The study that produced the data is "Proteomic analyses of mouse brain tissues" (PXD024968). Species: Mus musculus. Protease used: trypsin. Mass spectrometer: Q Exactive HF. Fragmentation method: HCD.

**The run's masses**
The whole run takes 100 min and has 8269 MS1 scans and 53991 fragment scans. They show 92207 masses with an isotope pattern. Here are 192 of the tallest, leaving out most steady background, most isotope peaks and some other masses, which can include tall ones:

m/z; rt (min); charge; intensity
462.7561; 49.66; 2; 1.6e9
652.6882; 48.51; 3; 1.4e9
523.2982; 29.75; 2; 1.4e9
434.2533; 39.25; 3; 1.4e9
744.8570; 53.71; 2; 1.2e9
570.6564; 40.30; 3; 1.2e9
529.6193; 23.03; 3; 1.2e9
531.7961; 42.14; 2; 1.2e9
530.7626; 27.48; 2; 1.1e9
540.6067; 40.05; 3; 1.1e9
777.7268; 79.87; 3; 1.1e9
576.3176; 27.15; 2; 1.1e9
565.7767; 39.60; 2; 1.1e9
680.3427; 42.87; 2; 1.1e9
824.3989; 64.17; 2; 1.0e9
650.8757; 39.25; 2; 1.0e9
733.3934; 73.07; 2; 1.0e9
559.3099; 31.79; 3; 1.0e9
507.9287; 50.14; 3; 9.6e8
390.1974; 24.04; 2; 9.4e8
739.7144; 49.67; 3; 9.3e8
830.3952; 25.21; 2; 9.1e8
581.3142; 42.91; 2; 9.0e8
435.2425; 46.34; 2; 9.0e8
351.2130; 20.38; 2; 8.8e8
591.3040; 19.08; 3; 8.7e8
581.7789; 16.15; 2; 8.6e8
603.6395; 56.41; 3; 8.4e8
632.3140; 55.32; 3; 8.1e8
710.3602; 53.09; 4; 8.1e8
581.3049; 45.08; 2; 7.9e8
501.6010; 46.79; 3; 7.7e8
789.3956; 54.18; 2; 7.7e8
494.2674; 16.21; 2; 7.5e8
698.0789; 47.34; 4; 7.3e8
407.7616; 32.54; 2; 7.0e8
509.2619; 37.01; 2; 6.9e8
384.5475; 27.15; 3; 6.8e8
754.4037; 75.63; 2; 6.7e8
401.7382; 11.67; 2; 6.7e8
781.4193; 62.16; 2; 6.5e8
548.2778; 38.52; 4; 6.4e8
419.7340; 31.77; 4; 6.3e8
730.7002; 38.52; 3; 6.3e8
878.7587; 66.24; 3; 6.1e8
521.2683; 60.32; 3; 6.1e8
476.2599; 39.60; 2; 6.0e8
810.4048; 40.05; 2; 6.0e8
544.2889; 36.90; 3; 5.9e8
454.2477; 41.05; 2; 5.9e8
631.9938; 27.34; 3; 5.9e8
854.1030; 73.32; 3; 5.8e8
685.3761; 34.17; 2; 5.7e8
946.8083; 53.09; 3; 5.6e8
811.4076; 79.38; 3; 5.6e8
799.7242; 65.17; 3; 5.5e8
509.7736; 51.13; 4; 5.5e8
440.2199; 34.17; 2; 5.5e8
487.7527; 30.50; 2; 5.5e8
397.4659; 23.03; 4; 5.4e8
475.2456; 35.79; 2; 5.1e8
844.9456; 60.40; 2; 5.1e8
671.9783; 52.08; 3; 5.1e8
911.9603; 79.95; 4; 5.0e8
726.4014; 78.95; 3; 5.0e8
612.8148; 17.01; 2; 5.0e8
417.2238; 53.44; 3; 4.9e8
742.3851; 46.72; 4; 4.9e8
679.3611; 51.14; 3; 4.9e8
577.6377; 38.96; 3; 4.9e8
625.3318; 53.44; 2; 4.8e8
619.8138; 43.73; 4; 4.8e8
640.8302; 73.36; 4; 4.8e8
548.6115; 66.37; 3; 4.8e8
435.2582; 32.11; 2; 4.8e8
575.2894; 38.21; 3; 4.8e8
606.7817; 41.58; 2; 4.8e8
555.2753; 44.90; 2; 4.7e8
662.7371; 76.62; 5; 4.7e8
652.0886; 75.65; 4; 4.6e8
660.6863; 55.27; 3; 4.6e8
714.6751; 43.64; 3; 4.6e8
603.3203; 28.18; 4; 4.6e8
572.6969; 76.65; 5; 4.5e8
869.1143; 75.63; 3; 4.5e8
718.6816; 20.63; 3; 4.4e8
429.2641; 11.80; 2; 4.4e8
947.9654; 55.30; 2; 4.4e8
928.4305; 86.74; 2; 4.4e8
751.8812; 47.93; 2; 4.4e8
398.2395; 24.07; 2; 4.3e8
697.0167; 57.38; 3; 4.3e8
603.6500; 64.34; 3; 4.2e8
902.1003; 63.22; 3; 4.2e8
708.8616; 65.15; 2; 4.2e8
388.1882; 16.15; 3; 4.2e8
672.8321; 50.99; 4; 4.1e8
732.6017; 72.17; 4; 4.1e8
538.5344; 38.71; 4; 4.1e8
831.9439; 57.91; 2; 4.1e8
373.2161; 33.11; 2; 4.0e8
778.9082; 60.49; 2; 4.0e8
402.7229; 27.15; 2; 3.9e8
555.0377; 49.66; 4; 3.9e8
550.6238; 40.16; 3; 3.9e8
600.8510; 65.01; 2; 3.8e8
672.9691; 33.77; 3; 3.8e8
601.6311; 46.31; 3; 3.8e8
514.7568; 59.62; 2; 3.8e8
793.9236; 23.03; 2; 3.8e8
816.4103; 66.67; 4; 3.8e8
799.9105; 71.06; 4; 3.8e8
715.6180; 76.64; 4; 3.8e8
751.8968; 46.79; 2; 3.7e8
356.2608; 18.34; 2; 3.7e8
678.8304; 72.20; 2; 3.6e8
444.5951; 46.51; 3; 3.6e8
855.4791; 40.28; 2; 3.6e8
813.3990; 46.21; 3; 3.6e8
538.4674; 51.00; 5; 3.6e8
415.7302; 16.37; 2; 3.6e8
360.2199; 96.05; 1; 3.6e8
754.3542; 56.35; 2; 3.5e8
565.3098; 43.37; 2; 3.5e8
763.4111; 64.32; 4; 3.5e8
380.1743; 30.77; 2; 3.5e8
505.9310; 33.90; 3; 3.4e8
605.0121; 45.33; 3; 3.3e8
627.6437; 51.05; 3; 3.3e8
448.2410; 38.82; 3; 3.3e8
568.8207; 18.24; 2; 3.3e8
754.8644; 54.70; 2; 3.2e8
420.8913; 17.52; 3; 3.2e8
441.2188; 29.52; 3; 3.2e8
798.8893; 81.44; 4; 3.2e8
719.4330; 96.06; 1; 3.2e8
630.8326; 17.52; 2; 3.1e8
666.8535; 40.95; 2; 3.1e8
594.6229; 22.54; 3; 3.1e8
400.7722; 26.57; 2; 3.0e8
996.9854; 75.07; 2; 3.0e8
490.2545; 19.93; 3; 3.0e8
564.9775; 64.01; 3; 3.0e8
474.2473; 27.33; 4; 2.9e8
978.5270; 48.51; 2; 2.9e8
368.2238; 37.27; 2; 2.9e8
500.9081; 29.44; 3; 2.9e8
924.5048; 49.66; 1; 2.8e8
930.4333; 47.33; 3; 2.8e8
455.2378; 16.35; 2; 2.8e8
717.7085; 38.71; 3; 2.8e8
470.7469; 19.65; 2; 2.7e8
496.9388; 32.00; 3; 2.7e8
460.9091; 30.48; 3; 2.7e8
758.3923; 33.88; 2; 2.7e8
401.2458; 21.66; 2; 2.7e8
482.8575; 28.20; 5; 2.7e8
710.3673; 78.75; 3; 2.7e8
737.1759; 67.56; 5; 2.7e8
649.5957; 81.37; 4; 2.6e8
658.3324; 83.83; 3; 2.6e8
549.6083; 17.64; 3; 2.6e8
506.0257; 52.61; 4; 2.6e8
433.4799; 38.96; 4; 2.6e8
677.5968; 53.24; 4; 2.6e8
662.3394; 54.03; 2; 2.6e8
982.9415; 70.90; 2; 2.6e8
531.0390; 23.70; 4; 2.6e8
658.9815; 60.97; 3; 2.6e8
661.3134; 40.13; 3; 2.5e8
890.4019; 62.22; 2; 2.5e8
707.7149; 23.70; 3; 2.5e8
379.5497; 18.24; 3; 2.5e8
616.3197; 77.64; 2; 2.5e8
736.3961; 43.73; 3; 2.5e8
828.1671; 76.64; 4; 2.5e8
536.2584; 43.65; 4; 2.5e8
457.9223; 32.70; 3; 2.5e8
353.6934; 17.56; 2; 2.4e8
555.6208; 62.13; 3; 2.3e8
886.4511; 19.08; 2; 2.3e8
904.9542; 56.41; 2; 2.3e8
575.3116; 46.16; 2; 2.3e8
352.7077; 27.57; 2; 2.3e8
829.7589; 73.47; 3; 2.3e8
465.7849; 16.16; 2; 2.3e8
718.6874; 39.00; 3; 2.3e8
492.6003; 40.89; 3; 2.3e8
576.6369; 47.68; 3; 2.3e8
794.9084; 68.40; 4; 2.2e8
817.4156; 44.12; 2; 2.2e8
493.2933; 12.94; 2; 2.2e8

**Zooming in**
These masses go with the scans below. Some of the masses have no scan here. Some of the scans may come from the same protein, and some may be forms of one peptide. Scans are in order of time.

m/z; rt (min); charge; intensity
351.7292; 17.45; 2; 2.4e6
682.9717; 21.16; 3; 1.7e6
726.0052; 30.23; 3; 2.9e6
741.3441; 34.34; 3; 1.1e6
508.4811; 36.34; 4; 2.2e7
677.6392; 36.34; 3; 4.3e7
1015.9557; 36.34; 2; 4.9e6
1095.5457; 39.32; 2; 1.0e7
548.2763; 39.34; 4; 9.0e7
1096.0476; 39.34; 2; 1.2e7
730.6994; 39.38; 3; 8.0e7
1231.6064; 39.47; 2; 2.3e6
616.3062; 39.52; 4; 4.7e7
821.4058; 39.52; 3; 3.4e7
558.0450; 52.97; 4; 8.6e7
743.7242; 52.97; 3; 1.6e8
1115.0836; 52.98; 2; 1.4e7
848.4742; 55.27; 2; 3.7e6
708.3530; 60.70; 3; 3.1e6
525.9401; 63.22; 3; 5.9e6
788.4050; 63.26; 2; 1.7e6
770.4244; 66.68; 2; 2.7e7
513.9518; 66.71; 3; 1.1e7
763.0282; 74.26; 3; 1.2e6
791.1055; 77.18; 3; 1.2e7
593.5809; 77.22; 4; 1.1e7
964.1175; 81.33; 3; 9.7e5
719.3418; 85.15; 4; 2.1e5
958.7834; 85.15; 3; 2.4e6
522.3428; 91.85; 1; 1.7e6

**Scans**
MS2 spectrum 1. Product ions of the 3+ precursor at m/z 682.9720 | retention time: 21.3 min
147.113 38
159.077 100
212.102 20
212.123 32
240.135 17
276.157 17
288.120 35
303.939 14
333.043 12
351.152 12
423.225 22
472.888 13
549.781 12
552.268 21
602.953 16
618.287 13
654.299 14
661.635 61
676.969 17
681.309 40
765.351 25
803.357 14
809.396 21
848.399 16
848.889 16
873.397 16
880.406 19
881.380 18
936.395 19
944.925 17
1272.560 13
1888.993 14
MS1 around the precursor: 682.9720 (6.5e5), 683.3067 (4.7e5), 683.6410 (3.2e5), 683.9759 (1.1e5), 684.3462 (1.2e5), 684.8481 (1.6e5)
Proposed peptide: SAETEKEM[Oxidation]ANMKEEFEK
Est. probability: 0.60
Lower-ranked matches: SAETEKEMANM[Oxidation]KEEFEK (prob. 0.35)
Localization is not certain.
Protein: Myosin-1 (Myh1, Q5SX40)
Ions assigned (first sequence):
147.113: y_1
159.077: b_2
276.157: y_2
288.120: b_3
423.225: y_3
552.268: y_4
661.635: precursor-CH4SO^3
676.969: precursor-H2O^3
681.309: y_5
765.351: y_12^2
809.396: y_6
848.399: y_14-CH4SO^2
880.406: y_14^2
944.925: y_15^2
1272.560: y_10

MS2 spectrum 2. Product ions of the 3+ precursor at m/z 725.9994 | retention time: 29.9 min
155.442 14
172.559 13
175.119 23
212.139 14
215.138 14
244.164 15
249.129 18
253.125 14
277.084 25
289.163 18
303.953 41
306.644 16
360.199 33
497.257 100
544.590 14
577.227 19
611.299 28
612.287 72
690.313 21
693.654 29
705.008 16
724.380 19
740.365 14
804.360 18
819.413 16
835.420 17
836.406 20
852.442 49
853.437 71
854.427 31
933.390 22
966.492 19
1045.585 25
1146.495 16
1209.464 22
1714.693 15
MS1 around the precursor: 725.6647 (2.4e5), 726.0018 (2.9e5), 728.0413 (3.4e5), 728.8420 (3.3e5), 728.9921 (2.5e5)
Proposed peptide: unassigned

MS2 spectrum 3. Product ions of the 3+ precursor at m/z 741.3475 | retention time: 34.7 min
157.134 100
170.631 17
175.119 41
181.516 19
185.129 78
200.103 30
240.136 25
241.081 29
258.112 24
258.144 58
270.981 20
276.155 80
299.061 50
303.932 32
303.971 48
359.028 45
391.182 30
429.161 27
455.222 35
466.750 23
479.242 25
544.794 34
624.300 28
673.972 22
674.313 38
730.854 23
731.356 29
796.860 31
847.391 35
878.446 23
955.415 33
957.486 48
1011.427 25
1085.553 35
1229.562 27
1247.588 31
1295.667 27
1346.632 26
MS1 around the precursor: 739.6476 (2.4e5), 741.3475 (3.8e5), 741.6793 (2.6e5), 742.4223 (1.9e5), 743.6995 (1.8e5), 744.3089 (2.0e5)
Proposed peptide: LAQESTMDVEN[Deamidated]DKQQLDEK
Est. probability: 0.40
Lower-ranked matches: LAQESTMDVENDKQ[Deamidated]QLDEK (prob. 0.25); LAQESTMDVENDKQQ[Deamidated]LDEK (prob. 0.20)
Localization is not certain.
Protein: Myosin-1 (Myh1, Q5SX40)
Ions assigned (first sequence):
157.134: a_2
185.129: b_2
200.103: AQ internal
258.144: y_2-H2O
276.155: y_2
391.182: y_3
624.300: y_10^2
796.860: y_13^2
847.391: y_14^2
955.415: y_16^2
1229.562: y_10-H2O
1247.588: y_10
1346.632: y_11

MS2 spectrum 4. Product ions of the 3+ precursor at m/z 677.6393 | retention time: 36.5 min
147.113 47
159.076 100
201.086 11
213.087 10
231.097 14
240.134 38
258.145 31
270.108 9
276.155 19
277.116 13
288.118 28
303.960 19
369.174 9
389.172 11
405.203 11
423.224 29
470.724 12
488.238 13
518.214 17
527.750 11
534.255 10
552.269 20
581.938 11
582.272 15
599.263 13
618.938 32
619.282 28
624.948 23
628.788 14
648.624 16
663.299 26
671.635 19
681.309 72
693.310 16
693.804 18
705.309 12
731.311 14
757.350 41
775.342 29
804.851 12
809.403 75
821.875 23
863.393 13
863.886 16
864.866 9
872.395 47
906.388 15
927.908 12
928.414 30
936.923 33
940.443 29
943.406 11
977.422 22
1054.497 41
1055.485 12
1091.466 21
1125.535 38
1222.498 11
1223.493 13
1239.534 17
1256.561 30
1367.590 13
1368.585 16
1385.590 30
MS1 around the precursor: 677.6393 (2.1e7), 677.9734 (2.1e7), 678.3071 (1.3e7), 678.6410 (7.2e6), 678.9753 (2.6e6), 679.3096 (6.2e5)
Proposed peptide: SAETEKEMANMKEEFEK
Est. probability: 0.99
Protein: Myosin-1 (Myh1, Q5SX40)
Ions assigned:
147.113: y_1
159.076: b_2
201.086: AE internal
213.087: ET-H2O internal
231.097: ET internal
258.145: y_2-H2O
270.108: b_3-H2O
276.155: y_2
277.116: EF internal
288.118: b_3
389.172: b_4
405.203: y_6^2
423.224: y_3
470.724: y_7^2
488.238: ETEK internal
518.214: b_5
527.750: y_8^2
534.255: y_4-H2O
552.269: y_4
581.938: y_14^3
582.272: y_14^3 13C
624.948: y_15^3
628.788: y_10^2
648.624: y_16^3
663.299: y_5-H2O
671.635: precursor-H2O^3
681.309: y_5
693.310: y_11^2
731.311: b_13-H2O^2
757.350: y_12^2
775.342: b_7
804.851: b_14^2
809.403: y_6
821.875: y_13^2
863.393: y_14-H2O^2
863.886: y_14-NH3^2
872.395: y_14^2
906.388: b_8
927.908: y_15-H2O^2
928.414: y_15-NH3^2
936.923: y_15^2
940.443: y_7
977.422: b_9
1054.497: y_8
1091.466: b_10
1125.535: y_9
1222.498: b_11
1223.493: b_11 13C
1239.534: y_10-NH3
1256.561: y_10
1367.590: y_11-H2O
1368.585: y_11-NH3
1385.590: y_11

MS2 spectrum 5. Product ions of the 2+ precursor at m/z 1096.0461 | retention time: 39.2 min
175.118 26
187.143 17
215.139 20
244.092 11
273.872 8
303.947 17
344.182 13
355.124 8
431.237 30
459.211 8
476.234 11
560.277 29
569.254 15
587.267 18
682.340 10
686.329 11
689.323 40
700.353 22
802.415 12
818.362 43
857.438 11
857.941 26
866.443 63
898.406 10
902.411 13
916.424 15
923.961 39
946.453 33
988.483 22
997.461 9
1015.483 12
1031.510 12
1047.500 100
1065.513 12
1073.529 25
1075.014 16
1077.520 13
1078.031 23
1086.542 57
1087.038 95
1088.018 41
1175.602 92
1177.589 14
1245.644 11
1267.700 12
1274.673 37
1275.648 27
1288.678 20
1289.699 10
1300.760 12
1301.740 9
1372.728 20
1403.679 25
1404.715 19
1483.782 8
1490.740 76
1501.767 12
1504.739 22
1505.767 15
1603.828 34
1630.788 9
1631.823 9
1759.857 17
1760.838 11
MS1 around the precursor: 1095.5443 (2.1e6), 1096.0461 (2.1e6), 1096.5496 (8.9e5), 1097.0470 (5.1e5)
Proposed peptide: TLEDQLSEVKTKEEEQQR isolated at M+1
Est. probability: 0.90
Protein: Myosin-4 (Myh4, Q5SX39)
Ions assigned:
175.118: y_1
187.143: a_2
215.139: b_2
244.092: DQ internal
344.182: b_3
431.237: y_3
459.211: b_4
560.277: y_4
569.254: b_5-H2O
587.267: b_5
682.340: b_6-H2O
689.323: y_5
700.353: b_6
802.415: y_13^2
818.362: y_6
857.438: y_14-H2O^2
857.941: y_14-NH3^2
866.443: y_14^2
898.406: b_8-H2O
916.424: b_8
923.961: y_15^2
946.453: y_7
988.483: y_16^2
1015.483: b_9
1047.500: y_8
1086.542: precursor-H2O^2
1087.038: precursor-NH3^2
1175.602: y_9
1274.673: y_10
1372.728: b_12
1483.782: b_13-H2O
1490.740: y_12
1501.767: b_13
1603.828: y_13
1630.788: b_14
1759.857: b_15

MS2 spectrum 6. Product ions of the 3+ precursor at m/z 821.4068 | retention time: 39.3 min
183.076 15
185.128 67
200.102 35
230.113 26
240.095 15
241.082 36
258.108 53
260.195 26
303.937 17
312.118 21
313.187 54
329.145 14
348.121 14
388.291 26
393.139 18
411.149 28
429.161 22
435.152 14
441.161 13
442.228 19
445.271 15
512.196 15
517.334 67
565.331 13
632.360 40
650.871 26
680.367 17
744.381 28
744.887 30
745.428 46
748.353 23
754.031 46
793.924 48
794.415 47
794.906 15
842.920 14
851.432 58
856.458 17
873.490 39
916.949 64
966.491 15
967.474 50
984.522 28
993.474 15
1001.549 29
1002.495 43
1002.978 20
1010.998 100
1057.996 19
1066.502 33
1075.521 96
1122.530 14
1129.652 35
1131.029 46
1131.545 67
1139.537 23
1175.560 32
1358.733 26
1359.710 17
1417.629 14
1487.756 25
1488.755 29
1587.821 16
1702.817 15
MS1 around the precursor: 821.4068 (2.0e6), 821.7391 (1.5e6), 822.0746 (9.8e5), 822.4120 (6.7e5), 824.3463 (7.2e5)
Proposed peptide: LAQESTMDVENDKQQLDEKLK
Est. probability: 0.99
Protein: Myosin-1 (Myh1, Q5SX40)
Ions assigned:
185.128: b_2
200.102: AQ internal
230.113: QE-CO internal
240.095: QE-H2O internal
258.108: QE internal
260.195: y_2
313.187: b_3
329.145: AQE internal
348.121: TMD internal
388.291: y_3
435.152: STMD internal
442.228: b_4
517.334: y_4
565.331: y_9^2
632.360: y_5
744.381: y_12^2
744.887: y_12^2 13C
793.924: y_13^2
842.920: y_14-NH3^2
851.432: y_14^2
873.490: y_7
916.949: y_15^2
967.474: y_16^2
984.522: y_8-NH3
1001.549: y_8
1002.495: y_17-NH3^2
1010.998: y_17^2
1066.502: y_18-H2O^2
1075.521: y_18^2
1129.652: y_9
1131.029: y_19-NH3^2
1139.537: y_19^2
1358.733: y_11
1487.756: y_12
1488.755: y_12 13C

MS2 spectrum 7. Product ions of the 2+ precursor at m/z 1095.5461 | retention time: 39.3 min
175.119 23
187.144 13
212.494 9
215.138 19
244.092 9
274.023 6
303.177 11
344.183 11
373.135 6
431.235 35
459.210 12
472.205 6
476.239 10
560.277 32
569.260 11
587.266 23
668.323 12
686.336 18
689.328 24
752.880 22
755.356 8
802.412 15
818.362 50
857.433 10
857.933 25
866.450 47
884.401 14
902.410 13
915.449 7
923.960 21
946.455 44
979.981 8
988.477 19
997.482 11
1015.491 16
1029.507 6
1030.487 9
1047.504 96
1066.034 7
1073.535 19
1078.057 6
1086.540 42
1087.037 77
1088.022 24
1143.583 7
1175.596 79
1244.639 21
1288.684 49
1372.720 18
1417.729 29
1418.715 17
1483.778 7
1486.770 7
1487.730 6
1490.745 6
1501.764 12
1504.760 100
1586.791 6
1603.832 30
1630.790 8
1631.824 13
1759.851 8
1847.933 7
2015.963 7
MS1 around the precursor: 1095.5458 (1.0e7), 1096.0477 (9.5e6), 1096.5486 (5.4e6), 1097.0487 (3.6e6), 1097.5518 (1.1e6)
Proposed peptide: TLEDQVSELKTKEEEQQR
Est. probability: 0.99
Protein: Myosin-1 (Myh1, Q5SX40)
Ions assigned:
175.119: y_1
187.144: a_2
215.138: b_2
244.092: DQ internal
303.177: y_2
344.183: b_3
373.135: EDQ internal
431.235: y_3
459.210: b_4
472.205: EDQV internal
560.277: y_4
569.260: b_5-H2O
587.266: b_5
668.323: b_6-H2O
686.336: b_6
689.328: y_5
752.880: y_12^2
755.356: b_7-H2O
802.412: y_13^2
818.362: y_6
857.433: y_14-H2O^2
857.933: y_14-NH3^2
866.450: y_14^2
884.401: b_8-H2O
902.410: b_8
915.449: y_15-NH3^2
923.960: y_15^2
946.455: y_7
979.981: y_16-NH3^2
988.477: y_16^2
997.482: b_9-H2O
1015.491: b_9
1029.507: y_8-H2O
1030.487: y_8-NH3
1047.504: y_8
1086.540: precursor-H2O^2
1087.037: precursor-NH3^2
1143.583: b_10
1175.596: y_9
1244.639: b_11
1288.684: y_10
1372.720: b_12
1417.729: y_11
1483.778: b_13-H2O
1487.730: y_12-NH3
1501.764: b_13
1504.760: y_12
1586.791: y_13-NH3
1603.832: y_13
1630.790: b_14
1759.851: b_15
2015.963: b_17

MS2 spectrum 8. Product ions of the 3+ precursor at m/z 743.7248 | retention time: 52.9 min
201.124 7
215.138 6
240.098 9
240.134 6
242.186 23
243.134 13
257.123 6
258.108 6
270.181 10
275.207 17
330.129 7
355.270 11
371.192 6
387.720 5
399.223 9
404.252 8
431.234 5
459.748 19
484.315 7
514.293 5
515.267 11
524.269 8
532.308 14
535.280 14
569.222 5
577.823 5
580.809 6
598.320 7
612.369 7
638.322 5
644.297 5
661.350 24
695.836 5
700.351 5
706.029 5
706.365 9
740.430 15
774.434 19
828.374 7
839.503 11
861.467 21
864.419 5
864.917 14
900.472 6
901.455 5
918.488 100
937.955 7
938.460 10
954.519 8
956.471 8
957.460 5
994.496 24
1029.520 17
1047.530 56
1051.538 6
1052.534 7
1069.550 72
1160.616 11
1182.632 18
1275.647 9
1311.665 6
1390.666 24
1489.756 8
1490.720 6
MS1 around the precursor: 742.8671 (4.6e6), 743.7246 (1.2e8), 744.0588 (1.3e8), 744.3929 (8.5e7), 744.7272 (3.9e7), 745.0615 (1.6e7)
Proposed peptide: IKLEQQVDDLEGSLEQEKK
Est. probability: 0.99
Protein: Myosin-1 (Myh1, Q5SX40) (or a close relative)
Ions assigned:
201.124: SL internal
215.138: LE-CO internal
240.098: EQ-H2O internal
242.186: b_2
243.134: LE internal
257.123: QQ internal
258.108: EQ internal
275.207: y_2
330.129: VDD internal
355.270: b_3
371.192: LEQ internal
387.720: y_6^2
404.252: y_3
431.234: y_7^2
459.748: y_8^2
484.315: b_4
514.293: y_4-H2O
515.267: y_9-H2O^2
524.269: y_9^2
532.308: y_4
535.280: b_9^2
580.809: y_10^2
612.369: b_5
638.322: y_11^2
661.350: y_5
695.836: y_12^2
706.029: y_18^3
706.365: y_18^3 13C
740.430: b_6
774.434: y_6
839.503: b_7
861.467: y_7
864.419: y_15-H2O^2
864.917: y_15-NH3^2
900.472: y_8-H2O
901.455: y_8-NH3
918.488: y_8
937.955: y_16^2
938.460: y_16^2 13C
954.519: b_8
994.496: y_17^2
1029.520: y_9-H2O
1047.530: y_9
1051.538: b_9-H2O
1052.534: b_9-NH3
1069.550: b_9
1160.616: y_10
1182.632: b_10
1275.647: y_11
1311.665: b_11
1390.666: y_12

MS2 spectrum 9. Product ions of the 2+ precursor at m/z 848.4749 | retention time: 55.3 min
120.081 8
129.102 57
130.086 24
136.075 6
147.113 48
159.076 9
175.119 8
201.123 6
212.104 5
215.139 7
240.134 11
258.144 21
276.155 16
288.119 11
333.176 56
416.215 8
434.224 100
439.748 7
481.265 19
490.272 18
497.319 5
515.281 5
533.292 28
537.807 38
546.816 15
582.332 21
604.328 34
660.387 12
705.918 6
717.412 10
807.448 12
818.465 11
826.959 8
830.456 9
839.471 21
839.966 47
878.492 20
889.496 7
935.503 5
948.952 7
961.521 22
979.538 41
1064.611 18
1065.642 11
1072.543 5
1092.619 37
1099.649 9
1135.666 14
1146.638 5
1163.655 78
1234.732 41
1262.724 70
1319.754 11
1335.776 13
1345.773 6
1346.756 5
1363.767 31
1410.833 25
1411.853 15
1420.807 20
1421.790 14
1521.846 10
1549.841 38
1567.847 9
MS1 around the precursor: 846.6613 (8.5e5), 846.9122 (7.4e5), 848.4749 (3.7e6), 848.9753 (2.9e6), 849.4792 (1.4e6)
Proposed peptide: RVIQYFATIAVTGEK
Est. probability: 0.99
Protein: Myosin-1 (Myh1, Q5SX40)
Ions assigned:
120.081: immonium F
129.102: y_1-H2O
130.086: y_1-NH3
136.075: immonium Y
147.113: y_1
159.076: TG internal
201.123: VT internal
215.139: TI internal
258.144: y_2-H2O
276.155: y_2
288.119: TGE internal
333.176: y_3
416.215: y_4-H2O
434.224: y_4
439.748: b_7^2
481.265: b_8-H2O^2
490.272: b_8^2
497.319: b_4
515.281: y_5-H2O
533.292: y_5
537.807: b_9-H2O^2
546.816: b_9^2
582.332: b_10^2
604.328: y_6
660.387: b_5
717.412: y_7
807.448: b_6
818.465: y_8
839.471: precursor-H2O^2
839.966: precursor-NH3^2
878.492: b_7
889.496: y_9
961.521: b_8-H2O
979.538: b_8
1092.619: b_9
1135.666: a_10
1146.638: b_10-NH3
1163.655: b_10
1234.732: a_11
1262.724: b_11
1335.776: a_12
1345.773: b_12-H2O
1346.756: b_12-NH3
1363.767: b_12
1420.807: b_13
1521.846: y_14-H2O
1549.841: b_14

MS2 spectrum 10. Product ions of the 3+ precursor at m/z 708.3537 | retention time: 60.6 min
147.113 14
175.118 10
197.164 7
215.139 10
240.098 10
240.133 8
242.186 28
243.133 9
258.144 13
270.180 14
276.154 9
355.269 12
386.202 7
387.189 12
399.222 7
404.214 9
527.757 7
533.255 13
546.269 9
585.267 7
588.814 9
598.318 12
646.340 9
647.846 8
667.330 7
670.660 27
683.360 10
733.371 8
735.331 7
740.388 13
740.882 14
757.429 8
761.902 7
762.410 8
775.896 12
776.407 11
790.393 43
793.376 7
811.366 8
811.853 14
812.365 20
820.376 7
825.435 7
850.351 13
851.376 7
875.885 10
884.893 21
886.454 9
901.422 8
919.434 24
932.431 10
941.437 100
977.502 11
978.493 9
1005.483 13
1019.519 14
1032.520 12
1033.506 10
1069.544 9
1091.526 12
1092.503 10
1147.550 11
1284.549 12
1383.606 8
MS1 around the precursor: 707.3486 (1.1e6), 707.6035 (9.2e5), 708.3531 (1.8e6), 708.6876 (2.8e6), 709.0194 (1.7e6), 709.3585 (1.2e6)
Proposed peptide: unidentified

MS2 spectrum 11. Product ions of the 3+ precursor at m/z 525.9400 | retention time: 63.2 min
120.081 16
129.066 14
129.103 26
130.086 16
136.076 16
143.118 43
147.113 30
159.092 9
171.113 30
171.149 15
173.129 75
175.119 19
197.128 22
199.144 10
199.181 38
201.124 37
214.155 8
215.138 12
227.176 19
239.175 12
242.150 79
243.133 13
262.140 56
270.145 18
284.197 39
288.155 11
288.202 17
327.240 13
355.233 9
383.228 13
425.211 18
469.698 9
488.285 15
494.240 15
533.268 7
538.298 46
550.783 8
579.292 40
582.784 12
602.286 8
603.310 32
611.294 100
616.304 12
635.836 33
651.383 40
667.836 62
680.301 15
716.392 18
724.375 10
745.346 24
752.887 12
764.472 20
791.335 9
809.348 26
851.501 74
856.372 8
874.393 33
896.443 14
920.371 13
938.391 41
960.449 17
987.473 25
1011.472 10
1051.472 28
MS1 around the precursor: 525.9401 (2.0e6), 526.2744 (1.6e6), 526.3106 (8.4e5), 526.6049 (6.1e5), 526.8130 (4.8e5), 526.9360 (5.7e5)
Proposed peptide: AGLLGLLEEM[Oxidation]RDDK
Est. probability: 0.99
Protein: Myosin-1 (Myh1, Q5SX40) (or a close relative)
Ions assigned:
129.066: b_2
129.103: y_1-H2O
130.086: y_1-NH3
147.113: y_1
214.155: a_3
242.150: b_3
262.140: y_2
284.197: GLL internal
327.240: a_4
355.233: b_4
469.698: y_7^2
533.268: y_4
550.783: y_9-CH4SO^2
579.292: y_10-CH4SO^2
582.784: y_9^2
602.286: y_10-H2O^2
611.294: y_10^2
616.304: y_5-CH4SO
635.836: y_11-CH4SO^2
667.836: y_11^2
680.301: y_5
724.375: y_12^2
745.346: y_6-CH4SO
752.887: y_13^2
791.335: y_6-H2O
809.348: y_6
874.393: y_7-CH4SO
920.371: y_7-H2O
938.391: y_7
987.473: y_8-CH4SO
1051.472: y_8
Apparently also in the isolation window: SLSLILYSR [z=2] - y_1 175.119, b_2 201.124, b_3 288.155, y_4 538.298, y_5 651.383, y_6 764.472, y_7 851.501

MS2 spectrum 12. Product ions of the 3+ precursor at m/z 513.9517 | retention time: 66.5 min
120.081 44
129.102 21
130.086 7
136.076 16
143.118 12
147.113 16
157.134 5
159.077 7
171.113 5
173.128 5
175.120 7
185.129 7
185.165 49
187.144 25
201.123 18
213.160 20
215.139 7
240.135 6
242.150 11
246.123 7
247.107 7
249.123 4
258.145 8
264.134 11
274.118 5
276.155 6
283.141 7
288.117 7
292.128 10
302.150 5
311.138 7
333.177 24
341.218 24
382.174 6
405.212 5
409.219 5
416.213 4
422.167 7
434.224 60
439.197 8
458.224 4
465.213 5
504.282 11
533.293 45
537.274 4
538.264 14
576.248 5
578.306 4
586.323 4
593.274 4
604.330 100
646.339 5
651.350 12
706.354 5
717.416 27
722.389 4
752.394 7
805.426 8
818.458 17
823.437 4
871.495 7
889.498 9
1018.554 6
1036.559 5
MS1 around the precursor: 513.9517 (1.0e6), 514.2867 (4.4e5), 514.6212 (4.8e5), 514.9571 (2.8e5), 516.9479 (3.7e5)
Relative to scan 9, this peptide measures about 156.10 Da lighter. Recurring here: scan 9's y_2, y_3, y_4, y_5, y_6, y_7, y_8 and y_9. Shifted by that mass: that scan's b_4 to 341.218 (b_3 here), b_5 to 504.282 (b_4 here), b_6 to 651.350 (b_5 here), b_7 to 722.389 (b_6 here), b_8 to 823.437 (b_7 here).
Proposed peptide: VIQYFATIAVTGEK
Est. probability: 0.99
Protein: Myosin-1 (Myh1, Q5SX40)
Ions assigned:
120.081: immonium F
129.102: y_1-H2O
130.086: y_1-NH3
136.076: immonium Y
143.118: AV-CO internal
147.113: y_1
157.134: IA-CO internal
159.077: TG internal
171.113: AV internal
173.128: VT-CO internal
185.129: IA internal
185.165: a_2
187.144: TI-CO internal
201.123: VT internal
213.160: b_2
215.139: TI internal
242.150: IQ internal
258.145: y_2-H2O
264.134: QY-CO internal
276.155: y_2
288.117: TGE internal
292.128: QY internal
311.138: YF internal
333.177: y_3
341.218: b_3
382.174: YFA internal
405.212: IQY internal
416.213: y_4-H2O
434.224: y_4
439.197: QYF internal
504.282: b_4
533.293: y_5
586.323: y_6-H2O
604.330: y_6
651.350: b_5
717.416: y_7
722.389: b_6
805.426: b_7-H2O
818.458: y_8
823.437: b_7
871.495: y_9-H2O
889.498: y_9
1018.554: y_10-H2O
1036.559: y_10

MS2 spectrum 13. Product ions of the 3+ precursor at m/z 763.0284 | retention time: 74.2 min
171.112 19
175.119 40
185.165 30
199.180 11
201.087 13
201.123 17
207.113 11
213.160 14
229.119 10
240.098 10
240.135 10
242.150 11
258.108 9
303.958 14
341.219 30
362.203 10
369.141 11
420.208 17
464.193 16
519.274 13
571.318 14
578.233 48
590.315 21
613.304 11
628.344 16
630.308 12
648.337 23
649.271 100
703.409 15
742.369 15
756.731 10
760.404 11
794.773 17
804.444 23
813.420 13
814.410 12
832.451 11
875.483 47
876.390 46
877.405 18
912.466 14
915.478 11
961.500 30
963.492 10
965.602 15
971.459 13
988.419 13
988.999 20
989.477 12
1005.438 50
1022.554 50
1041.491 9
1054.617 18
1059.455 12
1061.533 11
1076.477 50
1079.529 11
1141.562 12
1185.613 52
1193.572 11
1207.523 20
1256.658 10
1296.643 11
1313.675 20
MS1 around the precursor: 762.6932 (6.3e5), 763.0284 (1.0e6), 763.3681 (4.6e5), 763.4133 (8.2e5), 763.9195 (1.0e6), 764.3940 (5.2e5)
Proposed peptide: QKNFELAFTMAENLANC[Carbamidomethyl]ER isolated at M+1
Est. probability: 0.99
Protein: Smoothelin-like protein 2 (Smtnl2, Q8CI12)
Ions assigned:
175.119: y_1
240.135: b_2-NH3
464.193: y_3
578.233: y_4
649.271: y_5
760.404: b_6
813.420: b_7-H2O
814.410: b_7-NH3
876.390: y_7
988.419: y_8-NH3
1005.438: y_8
1059.455: y_9-NH3
1061.533: b_9-H2O
1076.477: y_9
1193.572: b_10-NH3
1207.523: y_10

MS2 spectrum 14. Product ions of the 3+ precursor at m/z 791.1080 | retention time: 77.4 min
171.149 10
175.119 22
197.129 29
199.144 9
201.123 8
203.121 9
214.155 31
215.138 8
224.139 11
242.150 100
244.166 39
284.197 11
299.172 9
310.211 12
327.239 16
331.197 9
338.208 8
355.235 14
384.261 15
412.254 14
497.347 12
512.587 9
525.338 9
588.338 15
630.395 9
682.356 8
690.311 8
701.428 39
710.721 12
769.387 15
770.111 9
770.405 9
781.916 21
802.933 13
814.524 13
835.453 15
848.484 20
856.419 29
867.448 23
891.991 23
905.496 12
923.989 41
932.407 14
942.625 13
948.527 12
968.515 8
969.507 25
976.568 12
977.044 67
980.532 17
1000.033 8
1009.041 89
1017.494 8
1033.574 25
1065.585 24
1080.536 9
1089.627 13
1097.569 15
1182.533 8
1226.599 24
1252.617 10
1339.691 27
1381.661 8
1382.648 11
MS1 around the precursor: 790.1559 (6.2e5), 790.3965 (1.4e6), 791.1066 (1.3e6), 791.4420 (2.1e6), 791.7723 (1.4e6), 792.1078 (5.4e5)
Compared with scan 11, the neutral mass is about 795.50 Da heavier. The peaks in common include that scan's b_3 and b_4. Shifted by that mass, divided by the ion's charge: that scan's y_1 to 942.625 (y_8 here), y_7^2 to 867.448 (y_14^2 here), y_9^2 to 980.532 (y_16^2 here), y_10^2 to 1009.041 (y_17^2 here), y_11^2 to 1065.585 (y_18^2 here).
Proposed peptide: AGLLGLLEEM[Oxidation]RDDKLAQLITR
Est. probability: 0.99
Protein: Myosin-1 (Myh1, Q5SX40) (or a close relative)
Ions assigned:
175.119: y_1
197.129: IT-H2O internal
214.155: a_3
215.138: IT internal
224.139: b_3-H2O
242.150: b_3
284.197: GLL internal
327.239: a_4
355.235: b_4
384.261: a_5
412.254: b_5
497.347: a_6
525.338: b_6
630.395: y_5
701.428: y_6
710.721: y_18^3
770.405: b_14-H2O^2
802.933: y_13^2
814.524: y_7
835.453: y_14-CH4SO^2
867.448: y_14^2
891.991: y_15-CH4SO^2
923.989: y_15^2
942.625: y_8
948.527: y_16-CH4SO^2
977.044: y_17-CH4SO^2
980.532: y_16^2
1000.033: y_17-H2O^2
1009.041: y_17^2
1065.585: y_18^2

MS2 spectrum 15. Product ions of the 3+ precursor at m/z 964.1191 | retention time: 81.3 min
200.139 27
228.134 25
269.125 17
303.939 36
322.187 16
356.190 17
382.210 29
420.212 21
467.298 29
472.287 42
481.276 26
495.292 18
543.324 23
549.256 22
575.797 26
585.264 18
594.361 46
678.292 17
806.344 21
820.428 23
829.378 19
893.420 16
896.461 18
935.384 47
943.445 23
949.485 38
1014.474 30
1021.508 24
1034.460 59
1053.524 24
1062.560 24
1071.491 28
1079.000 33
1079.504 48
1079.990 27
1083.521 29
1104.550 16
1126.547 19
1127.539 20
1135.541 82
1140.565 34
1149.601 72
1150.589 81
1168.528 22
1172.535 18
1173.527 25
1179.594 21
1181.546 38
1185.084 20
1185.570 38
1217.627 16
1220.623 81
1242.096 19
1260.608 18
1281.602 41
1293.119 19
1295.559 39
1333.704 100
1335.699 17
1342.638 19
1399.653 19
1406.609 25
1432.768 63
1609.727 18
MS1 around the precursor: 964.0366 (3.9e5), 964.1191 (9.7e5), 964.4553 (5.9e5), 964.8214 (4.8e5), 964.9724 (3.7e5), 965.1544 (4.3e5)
Proposed peptide: IM[Oxidation]KPQDFEYIWQNFVEQEEGESK
Est. probability: 0.90
Protein: C->U-editing enzyme APOBEC-2 (Apobec2, Q9WV35)
Ions assigned:
420.212: y_4
549.256: y_5
678.292: y_6
806.344: y_7
935.384: y_8
943.445: y_15^2
1034.460: y_9
1168.528: b_9
1181.546: y_10
1281.602: b_10
1295.559: y_11
1406.609: y_12-NH3
1609.727: y_13
Apparently also in the isolation window: LPNGLVIASLENYAPLSR [z=2] - b_4 382.210, y_4 472.287, b_5 495.292, y_5 543.324, b_6 594.361, y_7 820.428, y_9 1062.560, y_11 1220.623, y_12 1333.704, y_13 1432.768

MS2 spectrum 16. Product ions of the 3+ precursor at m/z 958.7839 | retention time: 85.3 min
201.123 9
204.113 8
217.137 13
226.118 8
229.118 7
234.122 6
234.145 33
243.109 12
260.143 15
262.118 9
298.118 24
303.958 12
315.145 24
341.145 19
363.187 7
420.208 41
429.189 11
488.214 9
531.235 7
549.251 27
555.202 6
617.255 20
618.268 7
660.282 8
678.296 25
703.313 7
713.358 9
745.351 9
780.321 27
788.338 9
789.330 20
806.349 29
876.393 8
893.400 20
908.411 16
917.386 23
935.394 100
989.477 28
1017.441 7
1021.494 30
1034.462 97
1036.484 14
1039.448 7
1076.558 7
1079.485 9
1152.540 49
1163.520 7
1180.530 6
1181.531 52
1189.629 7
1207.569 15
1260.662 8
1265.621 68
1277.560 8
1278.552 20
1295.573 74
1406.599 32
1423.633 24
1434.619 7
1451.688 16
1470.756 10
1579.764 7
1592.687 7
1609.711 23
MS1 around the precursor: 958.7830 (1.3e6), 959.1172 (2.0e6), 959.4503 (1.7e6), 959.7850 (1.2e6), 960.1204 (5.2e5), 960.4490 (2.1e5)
Relative to scan 15, the neutral mass is about 16.01 Da lighter. Shared peaks include that scan's y_5, y_6, y_7, y_8, y_9, y_10, y_11 and y_13. Shifted by that mass: that scan's b_9 to 1152.540, b_10 to 1265.621.
Proposed peptide: IMKPQDFEYIWQNFVEQEEGESK
Est. probability: 0.99
Protein: C->U-editing enzyme APOBEC-2 (Apobec2, Q9WV35)
Ions assigned:
201.123: VE-CO internal
217.137: a_2
226.118: PQ internal
229.118: VE internal
234.122: NF-CO internal
234.145: y_2
243.109: QN internal
260.143: MK internal
262.118: NF internal
315.145: WQ internal
341.145: PQD internal
363.187: y_3
420.208: y_4
429.189: WQN internal
488.214: PQDF internal
531.235: y_5-H2O
549.251: y_5
617.255: PQDFE internal
660.282: y_6-H2O
678.296: y_6
703.313: y_12-H2O^2
713.358: b_6
780.321: PQDFEY internal
788.338: y_7-H2O
789.330: y_7-NH3
806.349: y_7
917.386: y_8-H2O
935.394: y_8
989.477: b_8
1017.441: y_9-NH3
1034.462: y_9
1152.540: b_9
1163.520: y_10-H2O
1181.531: y_10
1265.621: b_10
1277.560: y_11-H2O
1278.552: y_11-NH3
1295.573: y_11
1406.599: y_12-NH3
1423.633: y_12
1451.688: b_11
1579.764: b_12
1592.687: y_13-NH3
1609.711: y_13

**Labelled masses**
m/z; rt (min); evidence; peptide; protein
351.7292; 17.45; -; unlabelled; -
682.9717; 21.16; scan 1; SAETEKEM[Oxidation]ANMKEEFEK (site uncertain); Myh1
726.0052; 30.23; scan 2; unlabelled; -
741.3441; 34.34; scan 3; LAQESTMDVEN[Deamidated]DKQQLDEK (site uncertain); Myh1
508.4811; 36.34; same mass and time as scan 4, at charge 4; SAETEKEMANMKEEFEK; Myh1
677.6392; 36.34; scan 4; SAETEKEMANMKEEFEK; Myh1
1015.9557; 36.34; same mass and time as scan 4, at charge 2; SAETEKEMANMKEEFEK; Myh1
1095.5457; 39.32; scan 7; TLEDQVSELKTKEEEQQR; Myh1
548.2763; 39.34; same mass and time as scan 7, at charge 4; TLEDQVSELKTKEEEQQR; Myh1
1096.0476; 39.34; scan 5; TLEDQLSEVKTKEEEQQR isolated at M+1; Myh4
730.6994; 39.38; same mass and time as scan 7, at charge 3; TLEDQVSELKTKEEEQQR; Myh1
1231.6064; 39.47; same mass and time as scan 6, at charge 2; LAQESTMDVENDKQQLDEKLK; Myh1
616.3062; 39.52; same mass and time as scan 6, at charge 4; LAQESTMDVENDKQQLDEKLK; Myh1
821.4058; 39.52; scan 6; LAQESTMDVENDKQQLDEKLK; Myh1
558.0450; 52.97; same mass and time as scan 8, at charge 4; IKLEQQVDDLEGSLEQEKK; Myh1 (or a close relative)
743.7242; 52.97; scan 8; IKLEQQVDDLEGSLEQEKK; Myh1 (or a close relative)
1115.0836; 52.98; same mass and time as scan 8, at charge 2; IKLEQQVDDLEGSLEQEKK; Myh1 (or a close relative)
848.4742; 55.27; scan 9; RVIQYFATIAVTGEK; Myh1
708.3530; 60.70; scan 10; unlabelled; -
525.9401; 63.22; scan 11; AGLLGLLEEM[Oxidation]RDDK; Myh1 (or a close relative)
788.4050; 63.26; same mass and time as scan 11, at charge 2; AGLLGLLEEM[Oxidation]RDDK; Myh1 (or a close relative)
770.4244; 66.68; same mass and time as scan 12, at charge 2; VIQYFATIAVTGEK; Myh1
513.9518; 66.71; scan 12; VIQYFATIAVTGEK; Myh1
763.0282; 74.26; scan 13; QKNFELAFTMAENLANC[Carbamidomethyl]ER isolated at M+1; Smtnl2
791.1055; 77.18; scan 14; AGLLGLLEEM[Oxidation]RDDKLAQLITR; Myh1 (or a close relative)
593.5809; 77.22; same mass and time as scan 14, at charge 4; AGLLGLLEEM[Oxidation]RDDKLAQLITR; Myh1 (or a close relative)
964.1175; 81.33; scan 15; IM[Oxidation]KPQDFEYIWQNFVEQEEGESK; Apobec2
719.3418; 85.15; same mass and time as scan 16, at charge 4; IMKPQDFEYIWQNFVEQEEGESK; Apobec2
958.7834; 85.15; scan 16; IMKPQDFEYIWQNFVEQEEGESK; Apobec2
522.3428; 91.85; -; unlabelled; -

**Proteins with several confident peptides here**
- Scans 1, 3, 4, 6, 7, 8, 9, 11, 12 and 14: 9 peptides of Myosin-1 (Myh1, Q5SX40). These scans cover residues 191-205, 774-794, 849-865, 1032-1050, 1068-1088 and 1258-1275 of its 1942 residues. 3 of the peptides could also come from a close relative.